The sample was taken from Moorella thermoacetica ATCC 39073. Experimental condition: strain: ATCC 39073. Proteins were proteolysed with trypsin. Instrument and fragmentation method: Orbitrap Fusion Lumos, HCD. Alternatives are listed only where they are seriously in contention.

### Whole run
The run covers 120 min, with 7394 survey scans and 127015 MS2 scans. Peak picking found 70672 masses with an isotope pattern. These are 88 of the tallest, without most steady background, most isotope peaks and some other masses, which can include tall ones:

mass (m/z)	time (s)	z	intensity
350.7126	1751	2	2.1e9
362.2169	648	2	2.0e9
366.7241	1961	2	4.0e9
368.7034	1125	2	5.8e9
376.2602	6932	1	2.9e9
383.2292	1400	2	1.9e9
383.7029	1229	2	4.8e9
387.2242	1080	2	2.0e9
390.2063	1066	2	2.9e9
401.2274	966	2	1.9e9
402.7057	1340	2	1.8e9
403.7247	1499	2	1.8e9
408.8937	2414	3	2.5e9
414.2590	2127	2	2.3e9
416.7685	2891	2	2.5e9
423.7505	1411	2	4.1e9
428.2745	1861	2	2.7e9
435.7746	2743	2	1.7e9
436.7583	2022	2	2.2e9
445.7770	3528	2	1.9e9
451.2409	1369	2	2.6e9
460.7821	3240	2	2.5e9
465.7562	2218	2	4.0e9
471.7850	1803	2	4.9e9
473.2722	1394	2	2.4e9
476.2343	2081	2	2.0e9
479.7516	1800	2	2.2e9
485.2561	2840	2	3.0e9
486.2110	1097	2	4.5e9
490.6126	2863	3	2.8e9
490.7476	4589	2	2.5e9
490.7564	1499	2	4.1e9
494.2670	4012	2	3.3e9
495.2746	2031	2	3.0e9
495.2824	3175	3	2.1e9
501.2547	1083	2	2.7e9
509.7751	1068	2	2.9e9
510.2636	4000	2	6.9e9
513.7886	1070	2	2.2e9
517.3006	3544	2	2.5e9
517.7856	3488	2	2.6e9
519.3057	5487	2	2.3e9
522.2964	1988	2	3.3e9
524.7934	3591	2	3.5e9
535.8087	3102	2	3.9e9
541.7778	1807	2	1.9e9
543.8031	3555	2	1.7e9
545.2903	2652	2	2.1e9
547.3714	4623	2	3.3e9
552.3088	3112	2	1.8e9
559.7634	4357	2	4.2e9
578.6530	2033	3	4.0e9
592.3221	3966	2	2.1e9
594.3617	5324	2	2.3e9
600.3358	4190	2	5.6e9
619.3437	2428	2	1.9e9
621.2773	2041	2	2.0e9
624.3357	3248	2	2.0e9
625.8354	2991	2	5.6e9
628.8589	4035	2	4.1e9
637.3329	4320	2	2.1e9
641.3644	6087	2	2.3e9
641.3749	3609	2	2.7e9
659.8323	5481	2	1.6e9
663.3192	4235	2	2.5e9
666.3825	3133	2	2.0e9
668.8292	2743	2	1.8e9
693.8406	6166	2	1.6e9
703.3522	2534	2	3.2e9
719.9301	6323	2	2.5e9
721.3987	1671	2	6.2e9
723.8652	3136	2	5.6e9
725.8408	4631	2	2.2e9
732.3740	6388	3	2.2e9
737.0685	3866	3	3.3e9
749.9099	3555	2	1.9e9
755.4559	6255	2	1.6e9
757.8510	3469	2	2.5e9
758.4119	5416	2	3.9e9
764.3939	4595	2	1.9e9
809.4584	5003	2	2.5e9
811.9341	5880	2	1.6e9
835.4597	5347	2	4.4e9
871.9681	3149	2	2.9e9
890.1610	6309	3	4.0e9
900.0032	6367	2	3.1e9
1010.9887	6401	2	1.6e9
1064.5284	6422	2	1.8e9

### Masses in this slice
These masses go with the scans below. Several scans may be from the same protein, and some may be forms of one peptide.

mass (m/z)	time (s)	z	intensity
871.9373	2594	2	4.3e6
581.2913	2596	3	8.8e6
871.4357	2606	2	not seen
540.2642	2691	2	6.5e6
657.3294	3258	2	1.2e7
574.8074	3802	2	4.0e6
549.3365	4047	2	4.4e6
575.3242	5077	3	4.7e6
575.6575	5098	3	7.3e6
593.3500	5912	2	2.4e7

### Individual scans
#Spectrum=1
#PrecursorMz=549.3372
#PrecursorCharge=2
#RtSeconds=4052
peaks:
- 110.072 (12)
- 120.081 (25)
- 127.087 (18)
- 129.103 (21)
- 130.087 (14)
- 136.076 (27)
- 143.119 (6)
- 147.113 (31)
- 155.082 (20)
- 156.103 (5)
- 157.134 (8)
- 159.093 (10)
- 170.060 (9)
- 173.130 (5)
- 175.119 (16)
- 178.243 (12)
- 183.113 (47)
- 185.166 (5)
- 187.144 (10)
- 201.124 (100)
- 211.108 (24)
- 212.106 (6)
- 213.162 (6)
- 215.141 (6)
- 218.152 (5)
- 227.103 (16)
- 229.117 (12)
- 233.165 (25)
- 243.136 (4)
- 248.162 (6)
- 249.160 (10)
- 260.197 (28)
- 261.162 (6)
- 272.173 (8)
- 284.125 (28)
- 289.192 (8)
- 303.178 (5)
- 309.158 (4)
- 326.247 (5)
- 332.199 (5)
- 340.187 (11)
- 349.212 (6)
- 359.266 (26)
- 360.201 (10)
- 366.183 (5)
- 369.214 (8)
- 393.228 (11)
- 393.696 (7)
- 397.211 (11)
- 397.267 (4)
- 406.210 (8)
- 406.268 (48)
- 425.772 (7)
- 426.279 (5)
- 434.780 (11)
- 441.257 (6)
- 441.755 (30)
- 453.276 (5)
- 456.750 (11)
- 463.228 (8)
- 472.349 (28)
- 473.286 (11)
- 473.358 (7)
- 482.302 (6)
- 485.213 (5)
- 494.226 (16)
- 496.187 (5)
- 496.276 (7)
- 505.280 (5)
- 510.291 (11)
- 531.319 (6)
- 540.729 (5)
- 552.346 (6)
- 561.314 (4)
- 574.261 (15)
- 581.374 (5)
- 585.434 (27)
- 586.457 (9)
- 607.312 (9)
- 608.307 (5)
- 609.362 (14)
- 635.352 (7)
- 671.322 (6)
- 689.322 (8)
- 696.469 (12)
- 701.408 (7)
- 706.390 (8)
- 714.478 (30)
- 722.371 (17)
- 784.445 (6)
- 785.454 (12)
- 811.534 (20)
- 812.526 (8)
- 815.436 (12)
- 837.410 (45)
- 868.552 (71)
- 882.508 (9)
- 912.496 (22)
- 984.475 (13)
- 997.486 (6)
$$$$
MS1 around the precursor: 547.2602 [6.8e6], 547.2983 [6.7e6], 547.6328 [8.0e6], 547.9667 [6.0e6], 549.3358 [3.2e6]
Peak assignments:
y1 +K: 147.113
y2 +L: 260.197
y3 +V: 359.266
y4 +I: 472.349
y5 +I: 585.434
y6 +E: 714.478
y7 +P: 811.534
y7++: 406.268
y8 +G: 868.552
y8++: 434.780
b2 +EV: 229.117
y1-H2O: 129.103
y1-NH3: 130.087
y6-H2O: 696.469
y7-H2O++: 397.267
y8-H2O++: 425.772
b2-H2O: 211.108
b5-H2O: 494.226
b6-H2O: 607.312
a2: 201.124
internal GPE: 284.125
internal IIV: 326.247
internal PEI: 340.187
internal GPEI: 397.211
Hits:
- EVGPEIIVLK picked at isotope +1 (prob. 99%)
Source protein: Uncharacterized protein (Moth_0616, Q2RKU3)

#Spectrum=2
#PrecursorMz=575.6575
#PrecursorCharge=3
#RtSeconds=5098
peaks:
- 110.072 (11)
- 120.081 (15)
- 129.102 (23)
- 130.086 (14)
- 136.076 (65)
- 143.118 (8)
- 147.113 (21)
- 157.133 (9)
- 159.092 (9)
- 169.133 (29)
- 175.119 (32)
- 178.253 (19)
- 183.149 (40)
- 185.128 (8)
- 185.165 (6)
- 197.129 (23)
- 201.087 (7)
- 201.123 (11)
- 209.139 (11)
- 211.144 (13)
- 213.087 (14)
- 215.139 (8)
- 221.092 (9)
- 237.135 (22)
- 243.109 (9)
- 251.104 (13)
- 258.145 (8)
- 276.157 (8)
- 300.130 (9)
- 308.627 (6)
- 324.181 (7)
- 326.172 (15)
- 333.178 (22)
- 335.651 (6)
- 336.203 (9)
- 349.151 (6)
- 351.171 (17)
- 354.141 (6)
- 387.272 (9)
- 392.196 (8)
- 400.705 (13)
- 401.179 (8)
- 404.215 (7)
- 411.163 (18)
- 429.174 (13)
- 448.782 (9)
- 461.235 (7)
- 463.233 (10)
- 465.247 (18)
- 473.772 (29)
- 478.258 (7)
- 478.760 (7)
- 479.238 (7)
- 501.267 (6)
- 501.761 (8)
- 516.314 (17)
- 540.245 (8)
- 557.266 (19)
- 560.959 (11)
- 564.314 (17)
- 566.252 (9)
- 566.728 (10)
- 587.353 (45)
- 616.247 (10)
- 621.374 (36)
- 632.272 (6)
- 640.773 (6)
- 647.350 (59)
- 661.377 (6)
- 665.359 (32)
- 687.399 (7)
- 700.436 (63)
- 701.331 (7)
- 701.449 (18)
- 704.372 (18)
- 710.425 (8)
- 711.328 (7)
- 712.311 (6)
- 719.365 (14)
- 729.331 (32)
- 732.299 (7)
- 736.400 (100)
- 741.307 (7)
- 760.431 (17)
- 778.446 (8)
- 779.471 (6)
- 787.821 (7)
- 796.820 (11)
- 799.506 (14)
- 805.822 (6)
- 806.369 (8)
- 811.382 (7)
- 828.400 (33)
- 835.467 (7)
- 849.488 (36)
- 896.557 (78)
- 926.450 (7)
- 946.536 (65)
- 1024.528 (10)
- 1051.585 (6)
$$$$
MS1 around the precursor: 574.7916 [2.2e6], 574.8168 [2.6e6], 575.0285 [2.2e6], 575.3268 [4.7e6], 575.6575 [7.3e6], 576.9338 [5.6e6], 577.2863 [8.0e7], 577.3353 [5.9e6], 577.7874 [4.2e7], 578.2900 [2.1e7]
Peak assignments:
y1 +R: 175.119
y3 +LV: 387.272
y4 +E: 516.314
y5 +A: 587.353
y6 +I: 700.436
y7 +V: 799.506
y8 +P: 896.557
y8++: 448.782
b2 +YS: 251.104
b6: 616.247
b6++: 308.627
b7 +L: 729.331
b8 +V: 828.400
b9++ +P: 463.233
b10 +V: 1024.528
b7-H2O: 711.328
b7-NH3: 712.311
b8-NH3: 811.382
H immonium: 110.072
Y immonium: 136.076
Hits:
- YSGGHNLVPVIAELVR picked at isotope +1 (prob. 99%)
Source protein: Uncharacterized protein (Moth_0616, Q2RKU3)

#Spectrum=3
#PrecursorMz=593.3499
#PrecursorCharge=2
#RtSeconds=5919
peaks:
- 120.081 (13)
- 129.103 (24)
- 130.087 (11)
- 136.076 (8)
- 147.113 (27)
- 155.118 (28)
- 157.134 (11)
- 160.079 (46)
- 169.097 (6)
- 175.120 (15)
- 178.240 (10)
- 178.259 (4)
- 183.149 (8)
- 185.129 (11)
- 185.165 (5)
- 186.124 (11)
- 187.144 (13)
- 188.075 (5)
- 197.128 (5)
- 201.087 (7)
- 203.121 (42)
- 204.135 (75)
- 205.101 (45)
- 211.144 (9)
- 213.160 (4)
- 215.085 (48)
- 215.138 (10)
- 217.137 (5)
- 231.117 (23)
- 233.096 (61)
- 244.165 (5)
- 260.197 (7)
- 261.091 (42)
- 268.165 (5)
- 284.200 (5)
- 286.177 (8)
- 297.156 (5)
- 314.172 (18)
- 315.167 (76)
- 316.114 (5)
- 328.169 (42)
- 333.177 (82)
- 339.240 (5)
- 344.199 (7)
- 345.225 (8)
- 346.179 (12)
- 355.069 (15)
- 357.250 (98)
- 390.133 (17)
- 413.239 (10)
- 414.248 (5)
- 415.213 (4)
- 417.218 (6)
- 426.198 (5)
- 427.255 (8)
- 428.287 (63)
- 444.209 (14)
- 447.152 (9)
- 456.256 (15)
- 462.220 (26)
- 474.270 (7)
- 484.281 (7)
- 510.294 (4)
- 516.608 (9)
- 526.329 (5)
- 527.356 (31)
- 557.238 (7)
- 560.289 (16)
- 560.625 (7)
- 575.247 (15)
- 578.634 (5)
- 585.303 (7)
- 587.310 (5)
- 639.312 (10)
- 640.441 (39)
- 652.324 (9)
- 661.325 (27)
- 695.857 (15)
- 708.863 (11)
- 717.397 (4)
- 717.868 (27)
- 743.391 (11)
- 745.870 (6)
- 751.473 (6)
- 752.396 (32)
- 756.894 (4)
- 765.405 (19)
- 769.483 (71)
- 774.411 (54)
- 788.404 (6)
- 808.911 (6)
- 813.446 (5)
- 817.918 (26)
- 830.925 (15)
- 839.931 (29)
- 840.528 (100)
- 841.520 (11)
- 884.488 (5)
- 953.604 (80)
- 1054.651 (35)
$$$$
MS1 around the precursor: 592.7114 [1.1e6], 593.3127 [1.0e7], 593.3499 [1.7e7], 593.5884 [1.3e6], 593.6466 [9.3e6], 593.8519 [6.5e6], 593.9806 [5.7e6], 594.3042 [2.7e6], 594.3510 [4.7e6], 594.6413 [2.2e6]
Peak assignments:
y1 +K: 147.113
y2 +L: 260.197
y3 +P: 357.250
y4 +A: 428.287
y5 +V: 527.356
y6 +L: 640.441
y7 +E: 769.483
y8 +A: 840.528
y9 +L: 953.604
y10 +T: 1054.651
b2 +MT: 233.096
b3 +L: 346.179
b4 +A: 417.218
y1-H2O: 129.103
y1-NH3: 130.087
y3-H2O: 339.240
y7-H2O: 751.473
b2-H2O: 215.085
b3-H2O: 328.169
a2: 205.101
internal VAP: 268.165
internal LVA: 284.200
internal TLA: 286.177
internal LAE: 314.172
internal AELV: 413.239
internal LAEL: 427.255
Hits:
- MTLAELVAPLK (prob. 99%)
Source protein: UDP-N-acetylmuramoyl-L-alanyl-D-glutamate--2,6-diaminopimelate ligase (murE, Q2RK84)

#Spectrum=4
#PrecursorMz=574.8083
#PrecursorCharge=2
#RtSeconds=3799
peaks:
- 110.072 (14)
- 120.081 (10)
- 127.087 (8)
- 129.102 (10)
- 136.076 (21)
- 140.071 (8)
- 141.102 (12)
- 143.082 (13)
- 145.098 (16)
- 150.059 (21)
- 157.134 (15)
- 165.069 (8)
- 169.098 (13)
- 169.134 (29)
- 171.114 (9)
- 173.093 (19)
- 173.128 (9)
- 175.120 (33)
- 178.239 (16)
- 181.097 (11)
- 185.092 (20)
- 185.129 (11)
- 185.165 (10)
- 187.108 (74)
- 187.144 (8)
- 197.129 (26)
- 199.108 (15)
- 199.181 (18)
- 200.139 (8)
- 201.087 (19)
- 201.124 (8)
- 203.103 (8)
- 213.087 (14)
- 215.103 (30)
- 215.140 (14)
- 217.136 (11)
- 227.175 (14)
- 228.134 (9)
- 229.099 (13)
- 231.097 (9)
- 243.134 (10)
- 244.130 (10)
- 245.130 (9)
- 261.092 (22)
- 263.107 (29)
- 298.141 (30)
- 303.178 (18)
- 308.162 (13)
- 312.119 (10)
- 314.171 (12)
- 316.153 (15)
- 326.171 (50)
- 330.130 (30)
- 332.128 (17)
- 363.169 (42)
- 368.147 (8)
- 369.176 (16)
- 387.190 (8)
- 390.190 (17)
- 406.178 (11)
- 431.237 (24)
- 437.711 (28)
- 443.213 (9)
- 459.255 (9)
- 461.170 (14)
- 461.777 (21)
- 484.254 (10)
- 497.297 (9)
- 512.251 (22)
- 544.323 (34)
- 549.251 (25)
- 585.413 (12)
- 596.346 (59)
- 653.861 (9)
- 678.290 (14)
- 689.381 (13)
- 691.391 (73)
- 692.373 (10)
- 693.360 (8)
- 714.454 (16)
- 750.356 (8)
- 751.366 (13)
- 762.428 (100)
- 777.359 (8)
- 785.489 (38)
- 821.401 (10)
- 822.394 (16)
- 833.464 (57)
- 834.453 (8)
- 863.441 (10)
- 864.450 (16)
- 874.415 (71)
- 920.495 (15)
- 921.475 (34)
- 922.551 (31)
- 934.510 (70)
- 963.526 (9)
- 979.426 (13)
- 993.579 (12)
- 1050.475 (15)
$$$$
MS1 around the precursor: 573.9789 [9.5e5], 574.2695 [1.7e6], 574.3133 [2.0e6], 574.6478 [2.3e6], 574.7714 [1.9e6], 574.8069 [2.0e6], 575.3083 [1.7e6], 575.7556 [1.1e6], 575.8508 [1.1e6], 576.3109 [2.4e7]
Peak assignments:
y1 +R: 175.120
y3 +GA: 303.178
y4 +Q: 431.237
y5 +I: 544.323
y6 +F: 691.391
y7 +A: 762.428
y8 +A: 833.464
y9 +T: 934.510
b2 +DV: 215.103
b3 +T: 316.153
b4 +A: 387.190
b3-H2O: 298.141
b4-H2O: 369.176
a2: 187.108
internal TAA: 244.130
F immonium: 120.081
Hits:
- DVTAAFIQGAR (prob. 99%)
Source protein: Uncharacterized protein (Moth_0616, Q2RKU3)
Further peaks fit a co-eluting peptide: ETLADPTAHAEIIALR, 3+, precursor 574.31. Ions: b2 231.097, y5 585.413, y6 714.454, y7 785.489, y8 922.551

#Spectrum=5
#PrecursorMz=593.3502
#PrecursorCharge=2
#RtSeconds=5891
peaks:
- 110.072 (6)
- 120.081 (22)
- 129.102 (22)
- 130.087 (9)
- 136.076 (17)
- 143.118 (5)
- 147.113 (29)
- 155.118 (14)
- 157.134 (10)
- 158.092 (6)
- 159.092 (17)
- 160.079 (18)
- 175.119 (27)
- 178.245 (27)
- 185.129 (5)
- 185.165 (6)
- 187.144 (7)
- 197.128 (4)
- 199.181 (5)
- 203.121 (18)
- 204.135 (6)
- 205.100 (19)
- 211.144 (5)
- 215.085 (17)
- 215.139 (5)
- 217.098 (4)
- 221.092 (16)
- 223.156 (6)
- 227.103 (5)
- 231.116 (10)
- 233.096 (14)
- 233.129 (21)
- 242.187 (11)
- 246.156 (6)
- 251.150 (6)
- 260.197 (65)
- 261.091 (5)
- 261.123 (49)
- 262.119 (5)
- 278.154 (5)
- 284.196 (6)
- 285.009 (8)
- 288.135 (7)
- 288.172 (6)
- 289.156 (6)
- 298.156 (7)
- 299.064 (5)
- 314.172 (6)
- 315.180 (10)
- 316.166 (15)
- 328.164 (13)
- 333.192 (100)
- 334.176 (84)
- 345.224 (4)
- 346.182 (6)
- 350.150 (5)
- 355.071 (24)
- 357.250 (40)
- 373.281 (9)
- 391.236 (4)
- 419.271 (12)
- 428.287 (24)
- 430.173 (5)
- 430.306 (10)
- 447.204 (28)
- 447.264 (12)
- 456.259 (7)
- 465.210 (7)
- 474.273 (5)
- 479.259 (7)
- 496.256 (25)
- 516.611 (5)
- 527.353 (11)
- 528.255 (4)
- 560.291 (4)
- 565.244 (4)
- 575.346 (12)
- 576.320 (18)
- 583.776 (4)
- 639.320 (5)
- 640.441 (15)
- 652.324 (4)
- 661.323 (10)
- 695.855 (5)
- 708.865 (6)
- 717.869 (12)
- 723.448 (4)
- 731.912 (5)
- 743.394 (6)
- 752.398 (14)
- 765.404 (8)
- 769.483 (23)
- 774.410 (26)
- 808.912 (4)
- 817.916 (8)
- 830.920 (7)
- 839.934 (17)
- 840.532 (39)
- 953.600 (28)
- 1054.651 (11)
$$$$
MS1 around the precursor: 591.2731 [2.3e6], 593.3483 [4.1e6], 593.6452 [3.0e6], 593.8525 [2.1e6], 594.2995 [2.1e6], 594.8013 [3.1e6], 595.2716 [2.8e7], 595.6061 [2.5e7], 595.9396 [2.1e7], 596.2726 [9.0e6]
The same precursor as scan 3 and at about the same time. Recurring here: that scan's y2, y3, y4, y5, y6, y7, y9 and y10.
Peak assignments:
y1 +K: 147.113
y2 +L: 260.197
y3 +P: 357.250
y4 +A: 428.287
y5 +V: 527.353
y6 +L: 640.441
y7 +E: 769.483
y9 +LA: 953.600
y10 +T: 1054.651
b2 +MT: 233.096
b3 +L: 346.182
y1-H2O: 129.102
y1-NH3: 130.087
y2-H2O: 242.187
b2-H2O: 215.085
a2: 205.100
internal LVA: 284.196
internal LAE: 314.172
Hits:
- MTLAELVAPLK (prob. 99%)
Source protein: UDP-N-acetylmuramoyl-L-alanyl-D-glutamate--2,6-diaminopimelate ligase (murE, Q2RK84)

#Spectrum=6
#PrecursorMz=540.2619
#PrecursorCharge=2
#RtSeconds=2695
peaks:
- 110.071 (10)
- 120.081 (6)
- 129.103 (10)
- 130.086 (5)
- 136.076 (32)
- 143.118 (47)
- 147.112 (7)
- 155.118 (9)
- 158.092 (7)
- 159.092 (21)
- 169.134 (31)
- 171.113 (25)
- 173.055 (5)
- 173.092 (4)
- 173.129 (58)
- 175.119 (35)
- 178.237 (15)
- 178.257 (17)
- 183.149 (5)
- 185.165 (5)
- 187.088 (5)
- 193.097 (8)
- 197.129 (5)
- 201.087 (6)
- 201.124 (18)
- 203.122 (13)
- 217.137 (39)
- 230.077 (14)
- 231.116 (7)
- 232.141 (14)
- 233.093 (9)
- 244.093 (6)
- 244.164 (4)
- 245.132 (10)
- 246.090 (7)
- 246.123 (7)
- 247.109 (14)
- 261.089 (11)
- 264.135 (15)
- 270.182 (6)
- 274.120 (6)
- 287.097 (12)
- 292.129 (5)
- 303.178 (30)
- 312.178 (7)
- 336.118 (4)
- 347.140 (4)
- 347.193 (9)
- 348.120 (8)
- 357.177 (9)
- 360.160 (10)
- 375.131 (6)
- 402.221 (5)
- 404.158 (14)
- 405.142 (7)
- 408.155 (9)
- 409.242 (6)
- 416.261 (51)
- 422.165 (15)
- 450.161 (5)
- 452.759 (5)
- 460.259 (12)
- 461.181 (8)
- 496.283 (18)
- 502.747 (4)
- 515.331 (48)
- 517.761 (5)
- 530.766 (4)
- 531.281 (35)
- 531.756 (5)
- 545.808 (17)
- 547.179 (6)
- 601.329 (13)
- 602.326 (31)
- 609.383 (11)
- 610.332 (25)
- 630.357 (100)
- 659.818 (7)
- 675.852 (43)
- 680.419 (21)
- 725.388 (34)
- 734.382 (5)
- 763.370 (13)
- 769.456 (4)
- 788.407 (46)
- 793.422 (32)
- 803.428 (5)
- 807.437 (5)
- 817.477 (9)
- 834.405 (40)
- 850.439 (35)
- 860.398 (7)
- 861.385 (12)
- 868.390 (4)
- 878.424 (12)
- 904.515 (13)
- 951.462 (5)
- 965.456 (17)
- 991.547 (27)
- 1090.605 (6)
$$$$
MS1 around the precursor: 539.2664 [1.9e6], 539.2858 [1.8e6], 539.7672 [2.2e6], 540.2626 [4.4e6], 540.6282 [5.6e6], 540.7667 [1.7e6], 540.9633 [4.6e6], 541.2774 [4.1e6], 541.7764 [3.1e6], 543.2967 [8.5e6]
Peak assignments:
y1 +R: 175.119
y2 +G: 232.141
y3 +A: 303.178
y4 +L: 416.261
y5 +V: 515.331
y6 +D: 630.357
y7 +Y: 793.422
y8 +G: 850.439
b3 +GGD: 230.077
b4 +G: 287.097
b5 +Y: 450.161
y1-NH3: 158.092
y10-H2O++: 502.747
b6-H2O: 547.179
a5: 422.165
internal DGY: 336.118
Y immonium: 136.076
Hits:
- GGDGYDVLAGR (prob. 99%)
Source protein: Uncharacterized protein (Moth_0616, Q2RKU3)
Further peaks fit a co-eluting peptide: AVVMEVSSHALALHR, 3+, precursor 540.63. Ions: b2 171.113, b3 270.182, y2 312.178, y5 609.383, y6 680.419, y7 817.477, y8 904.515, y9 991.547, y10 1090.605

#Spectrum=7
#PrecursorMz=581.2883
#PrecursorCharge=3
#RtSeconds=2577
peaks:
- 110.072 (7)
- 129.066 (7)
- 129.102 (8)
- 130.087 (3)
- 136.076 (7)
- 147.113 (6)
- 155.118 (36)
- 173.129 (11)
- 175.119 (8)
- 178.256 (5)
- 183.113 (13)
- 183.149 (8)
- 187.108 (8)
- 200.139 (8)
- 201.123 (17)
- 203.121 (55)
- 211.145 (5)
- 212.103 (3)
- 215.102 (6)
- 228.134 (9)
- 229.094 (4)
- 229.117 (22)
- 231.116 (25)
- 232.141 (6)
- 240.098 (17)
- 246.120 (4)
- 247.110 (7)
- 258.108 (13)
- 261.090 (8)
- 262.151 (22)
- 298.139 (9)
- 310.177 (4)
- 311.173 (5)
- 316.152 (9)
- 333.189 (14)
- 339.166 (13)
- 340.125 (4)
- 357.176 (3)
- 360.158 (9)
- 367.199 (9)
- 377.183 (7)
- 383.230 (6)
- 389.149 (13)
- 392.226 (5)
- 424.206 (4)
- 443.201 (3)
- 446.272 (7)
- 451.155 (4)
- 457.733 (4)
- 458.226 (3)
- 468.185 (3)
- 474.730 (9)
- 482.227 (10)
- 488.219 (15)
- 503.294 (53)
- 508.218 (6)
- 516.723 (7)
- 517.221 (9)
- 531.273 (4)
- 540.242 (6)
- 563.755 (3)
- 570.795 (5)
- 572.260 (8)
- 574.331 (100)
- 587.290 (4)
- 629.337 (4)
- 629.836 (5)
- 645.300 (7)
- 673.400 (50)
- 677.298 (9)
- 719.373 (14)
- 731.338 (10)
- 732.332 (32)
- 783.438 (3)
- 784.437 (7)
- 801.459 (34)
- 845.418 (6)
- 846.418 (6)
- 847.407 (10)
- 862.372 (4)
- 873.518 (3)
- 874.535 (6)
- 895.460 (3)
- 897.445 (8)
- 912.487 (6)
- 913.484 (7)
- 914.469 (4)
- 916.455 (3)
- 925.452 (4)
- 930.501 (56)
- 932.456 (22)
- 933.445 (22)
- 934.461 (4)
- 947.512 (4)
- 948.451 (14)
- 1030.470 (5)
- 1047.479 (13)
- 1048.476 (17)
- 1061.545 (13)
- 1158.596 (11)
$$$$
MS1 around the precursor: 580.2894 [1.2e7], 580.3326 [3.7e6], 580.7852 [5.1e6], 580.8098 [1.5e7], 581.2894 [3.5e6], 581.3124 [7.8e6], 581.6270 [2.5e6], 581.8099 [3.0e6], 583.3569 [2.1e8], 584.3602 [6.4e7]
Peak assignments:
y1 +R: 175.119
y2 +S: 262.151
y3 +D: 377.183
y4 +Y: 540.242
y5 +H: 677.298
y7 +GL: 847.407
y7++: 424.206
y8 +T: 948.451
y8++: 474.730
y9 +L: 1061.545
y9++: 531.273
y10 +P: 1158.596
y11++ +V: 629.337
b3 +GGN: 229.094
b9: 895.460
y3-NH3: 360.158
y10-H2O++: 570.795
b4-NH3: 340.125
b5-NH3: 468.185
b10-H2O: 934.461
H immonium: 110.072
Y immonium: 136.076
y11++ isotope: 629.836
Hits:
- GGNQQVPLTGLHYDSR (prob. 90%)
Source protein: UDP-N-acetylmuramoyl-L-alanyl-D-glutamate--2,6-diaminopimelate ligase (murE, Q2RK84)

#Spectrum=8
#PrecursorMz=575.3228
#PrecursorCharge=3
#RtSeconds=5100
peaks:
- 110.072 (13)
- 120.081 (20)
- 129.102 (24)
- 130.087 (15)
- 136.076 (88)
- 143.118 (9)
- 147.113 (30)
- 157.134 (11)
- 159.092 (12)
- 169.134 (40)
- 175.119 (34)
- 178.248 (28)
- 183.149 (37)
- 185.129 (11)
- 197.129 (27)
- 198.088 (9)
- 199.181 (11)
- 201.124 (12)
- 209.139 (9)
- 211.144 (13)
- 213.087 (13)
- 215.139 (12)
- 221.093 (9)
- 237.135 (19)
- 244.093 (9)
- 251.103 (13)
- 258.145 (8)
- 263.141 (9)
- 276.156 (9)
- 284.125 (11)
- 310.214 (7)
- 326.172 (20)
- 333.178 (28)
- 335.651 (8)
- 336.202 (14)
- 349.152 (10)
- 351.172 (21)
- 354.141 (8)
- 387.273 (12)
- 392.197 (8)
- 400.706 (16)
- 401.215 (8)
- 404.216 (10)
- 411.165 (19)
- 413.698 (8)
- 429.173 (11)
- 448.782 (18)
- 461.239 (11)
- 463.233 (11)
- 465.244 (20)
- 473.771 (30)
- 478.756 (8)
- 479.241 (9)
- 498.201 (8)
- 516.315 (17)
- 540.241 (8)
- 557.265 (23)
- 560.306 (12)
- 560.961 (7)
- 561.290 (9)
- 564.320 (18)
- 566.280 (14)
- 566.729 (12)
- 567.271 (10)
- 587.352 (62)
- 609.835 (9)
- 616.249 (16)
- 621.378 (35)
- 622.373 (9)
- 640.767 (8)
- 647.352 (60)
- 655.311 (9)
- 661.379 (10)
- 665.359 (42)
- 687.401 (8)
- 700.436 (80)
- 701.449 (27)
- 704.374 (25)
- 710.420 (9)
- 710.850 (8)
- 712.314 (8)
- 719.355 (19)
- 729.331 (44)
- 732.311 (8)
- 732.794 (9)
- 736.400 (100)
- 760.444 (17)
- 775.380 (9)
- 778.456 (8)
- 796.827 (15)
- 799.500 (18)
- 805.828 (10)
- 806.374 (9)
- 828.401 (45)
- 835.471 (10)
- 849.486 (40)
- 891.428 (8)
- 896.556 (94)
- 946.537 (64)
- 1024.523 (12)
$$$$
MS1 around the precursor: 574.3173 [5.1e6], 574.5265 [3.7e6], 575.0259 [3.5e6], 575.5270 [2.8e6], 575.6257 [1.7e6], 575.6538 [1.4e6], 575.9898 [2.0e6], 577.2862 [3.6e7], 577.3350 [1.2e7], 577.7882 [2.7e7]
Peak assignments:
y1 +R: 175.119
y3 +LV: 387.273
y4 +E: 516.315
y5 +A: 587.352
y6 +I: 700.436
y7 +V: 799.500
y8 +P: 896.556
y8++: 448.782
b2 +YS: 251.103
b6: 616.249
b7 +L: 729.331
b8 +V: 828.401
b9++ +P: 463.233
b10 +V: 1024.523
b11-H2O++: 560.306
internal LVP: 310.214
H immonium: 110.072
Y immonium: 136.076
Hits:
- YSGGHNLVPVIAELVR (prob. 99%)
Source protein: Uncharacterized protein (Moth_0616, Q2RKU3)

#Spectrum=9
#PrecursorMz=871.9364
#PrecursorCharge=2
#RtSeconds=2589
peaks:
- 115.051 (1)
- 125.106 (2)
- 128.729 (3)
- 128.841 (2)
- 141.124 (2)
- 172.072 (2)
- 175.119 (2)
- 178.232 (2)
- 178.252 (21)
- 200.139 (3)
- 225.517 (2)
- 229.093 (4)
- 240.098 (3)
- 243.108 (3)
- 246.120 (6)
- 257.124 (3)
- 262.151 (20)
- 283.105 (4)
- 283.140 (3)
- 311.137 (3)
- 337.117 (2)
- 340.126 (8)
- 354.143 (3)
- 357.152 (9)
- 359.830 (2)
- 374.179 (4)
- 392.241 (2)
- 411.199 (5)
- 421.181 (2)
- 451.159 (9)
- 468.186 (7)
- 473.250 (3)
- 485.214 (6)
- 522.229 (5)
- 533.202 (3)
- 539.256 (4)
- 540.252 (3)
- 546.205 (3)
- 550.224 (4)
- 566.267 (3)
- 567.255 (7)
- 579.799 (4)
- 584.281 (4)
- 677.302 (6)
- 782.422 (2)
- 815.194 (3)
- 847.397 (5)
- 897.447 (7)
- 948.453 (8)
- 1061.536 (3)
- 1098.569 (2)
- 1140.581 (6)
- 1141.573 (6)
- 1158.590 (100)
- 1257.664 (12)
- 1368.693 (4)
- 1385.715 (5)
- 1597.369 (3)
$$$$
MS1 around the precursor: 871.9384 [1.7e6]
Peak assignments:
y1 +R: 175.119
y2 +S: 262.151
y5 +HYD: 677.302
y7 +GL: 847.397
y8 +T: 948.453
y9 +L: 1061.536
y10 +P: 1158.590
y10++: 579.799
y11 +V: 1257.664
y12 +Q: 1385.715
b2 +GG: 115.051
b3 +N: 229.093
b4 +Q: 357.152
b5 +Q: 485.214
b6 +V: 584.281
y4-H2O: 522.229
y10-H2O: 1140.581
y10-NH3: 1141.573
y12-NH3: 1368.693
b4-NH3: 340.126
b5-NH3: 468.186
b6-H2O: 566.267
b6-NH3: 567.255
internal GN: 172.072
internal NQ: 243.108
internal QQ: 257.124
Hits:
- GGNQQVPLTGLHYDSR picked at isotope +1 (prob. 99%)
Source protein: UDP-N-acetylmuramoyl-L-alanyl-D-glutamate--2,6-diaminopimelate ligase (murE, Q2RK84)

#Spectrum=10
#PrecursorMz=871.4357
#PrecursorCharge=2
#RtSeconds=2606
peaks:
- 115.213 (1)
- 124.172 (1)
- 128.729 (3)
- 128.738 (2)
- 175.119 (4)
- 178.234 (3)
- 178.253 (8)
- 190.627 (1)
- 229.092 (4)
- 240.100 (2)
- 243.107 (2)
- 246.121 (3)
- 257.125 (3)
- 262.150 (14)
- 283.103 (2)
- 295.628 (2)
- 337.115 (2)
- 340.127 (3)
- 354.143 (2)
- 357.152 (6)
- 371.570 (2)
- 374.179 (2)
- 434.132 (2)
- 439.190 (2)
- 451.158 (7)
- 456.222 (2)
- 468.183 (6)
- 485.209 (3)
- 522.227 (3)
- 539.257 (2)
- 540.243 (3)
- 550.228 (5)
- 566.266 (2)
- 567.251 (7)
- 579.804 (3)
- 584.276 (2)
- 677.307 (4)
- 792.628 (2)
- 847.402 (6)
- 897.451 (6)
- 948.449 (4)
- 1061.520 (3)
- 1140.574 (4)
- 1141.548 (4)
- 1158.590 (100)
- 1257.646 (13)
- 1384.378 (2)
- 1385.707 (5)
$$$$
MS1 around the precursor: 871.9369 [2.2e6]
Same neutral mass as scan 7, at another charge and at about the same time. Recurring here: that scan's b3, y1, y2, y4, y5, y7, y8 and y10.
Peak assignments:
y1 +R: 175.119
y2 +S: 262.150
y4 +YD: 540.243
y5 +H: 677.307
y7 +GL: 847.402
y8 +T: 948.449
y9 +L: 1061.520
y10 +P: 1158.590
y10++: 579.804
y11 +V: 1257.646
y12 +Q: 1385.707
b3 +GGN: 229.092
b4 +Q: 357.152
b5 +Q: 485.209
b6 +V: 584.276
y4-H2O: 522.227
y10-H2O: 1140.574
y10-NH3: 1141.548
b4-NH3: 340.127
b5-NH3: 468.183
b6-H2O: 566.266
b6-NH3: 567.251
internal NQ: 243.107
internal QQ: 257.125
Hits:
- GGNQQVPLTGLHYDSR (prob. 99%)
Source protein: UDP-N-acetylmuramoyl-L-alanyl-D-glutamate--2,6-diaminopimelate ligase (murE, Q2RK84)

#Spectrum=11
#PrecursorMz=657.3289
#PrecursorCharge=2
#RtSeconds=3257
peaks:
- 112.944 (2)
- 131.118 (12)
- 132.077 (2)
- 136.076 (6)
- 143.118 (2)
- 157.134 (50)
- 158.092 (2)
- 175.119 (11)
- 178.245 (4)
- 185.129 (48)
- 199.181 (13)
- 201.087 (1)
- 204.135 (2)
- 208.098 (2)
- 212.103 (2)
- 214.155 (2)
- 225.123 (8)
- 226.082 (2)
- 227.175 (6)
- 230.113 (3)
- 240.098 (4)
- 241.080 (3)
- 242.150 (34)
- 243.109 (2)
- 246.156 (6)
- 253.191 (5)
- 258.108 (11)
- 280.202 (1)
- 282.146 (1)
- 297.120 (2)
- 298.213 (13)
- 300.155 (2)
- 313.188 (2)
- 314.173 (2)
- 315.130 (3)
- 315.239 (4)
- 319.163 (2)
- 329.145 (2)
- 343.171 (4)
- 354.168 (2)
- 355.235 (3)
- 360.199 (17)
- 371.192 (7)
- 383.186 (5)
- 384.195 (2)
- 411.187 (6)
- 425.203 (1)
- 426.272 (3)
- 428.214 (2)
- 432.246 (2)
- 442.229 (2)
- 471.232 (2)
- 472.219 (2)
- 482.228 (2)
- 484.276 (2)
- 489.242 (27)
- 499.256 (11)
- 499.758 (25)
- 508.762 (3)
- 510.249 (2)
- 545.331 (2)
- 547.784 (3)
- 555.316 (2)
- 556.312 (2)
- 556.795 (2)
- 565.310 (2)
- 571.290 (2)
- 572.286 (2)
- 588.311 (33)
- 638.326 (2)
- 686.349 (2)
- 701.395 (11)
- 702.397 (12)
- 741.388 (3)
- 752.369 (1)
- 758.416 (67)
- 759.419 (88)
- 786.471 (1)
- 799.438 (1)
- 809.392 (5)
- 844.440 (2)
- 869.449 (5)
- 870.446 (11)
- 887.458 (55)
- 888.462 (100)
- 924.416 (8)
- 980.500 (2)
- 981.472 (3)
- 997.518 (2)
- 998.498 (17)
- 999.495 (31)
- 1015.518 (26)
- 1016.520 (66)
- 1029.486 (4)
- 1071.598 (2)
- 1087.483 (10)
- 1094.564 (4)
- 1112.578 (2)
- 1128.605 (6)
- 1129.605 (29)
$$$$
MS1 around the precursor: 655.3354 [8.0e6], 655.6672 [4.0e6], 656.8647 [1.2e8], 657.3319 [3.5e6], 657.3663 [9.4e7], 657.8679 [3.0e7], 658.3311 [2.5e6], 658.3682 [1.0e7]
Peak assignments:
y1 +R: 175.119
y6: 638.326
y7 +N: 752.369
y8 +G: 809.392
y9 +D: 924.416
y10 +Y: 1087.483
b2 +LI: 227.175
y1-NH3: 158.092
a2: 199.181
Y immonium: 136.076
Hits:
- LIYDGNFSGATR (prob. 70%)
Source protein: Uncharacterized protein (Moth_0616, Q2RKU3), if the peptide is right

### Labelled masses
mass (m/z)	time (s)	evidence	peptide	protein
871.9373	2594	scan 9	GGNQQVPLTGLHYDSR picked at isotope +1	murE
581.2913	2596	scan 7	GGNQQVPLTGLHYDSR	murE
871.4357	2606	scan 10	GGNQQVPLTGLHYDSR	murE
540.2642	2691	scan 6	GGDGYDVLAGR	Uncharacterized protein (Q2RKU3)
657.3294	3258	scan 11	LIYDGNFSGATR (uncertain)	Uncharacterized protein (Q2RKU3), if the peptide is right
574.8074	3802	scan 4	DVTAAFIQGAR	Uncharacterized protein (Q2RKU3)
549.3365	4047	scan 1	EVGPEIIVLK picked at isotope +1	Uncharacterized protein (Q2RKU3)
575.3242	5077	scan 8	YSGGHNLVPVIAELVR	Uncharacterized protein (Q2RKU3)
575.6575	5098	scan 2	YSGGHNLVPVIAELVR picked at isotope +1	Uncharacterized protein (Q2RKU3)
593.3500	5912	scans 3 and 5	MTLAELVAPLK	murE

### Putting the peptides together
- Scans 1, 2, 4, 6 and 8: 4 peptides of Uncharacterized protein (Moth_0616, Q2RKU3). These scans cover residues 17-32, 58-68, 78-88 and 96-105 of its 157 residues. Scan 11 may belong here too.
- Scans 3, 5, 7, 9 and 10: 2 peptides of UDP-N-acetylmuramoyl-L-alanyl-D-glutamate--2,6-diaminopimelate ligase (murE, Q2RK84). These scans cover residues 1-11 and 16-31 of its 499 residues.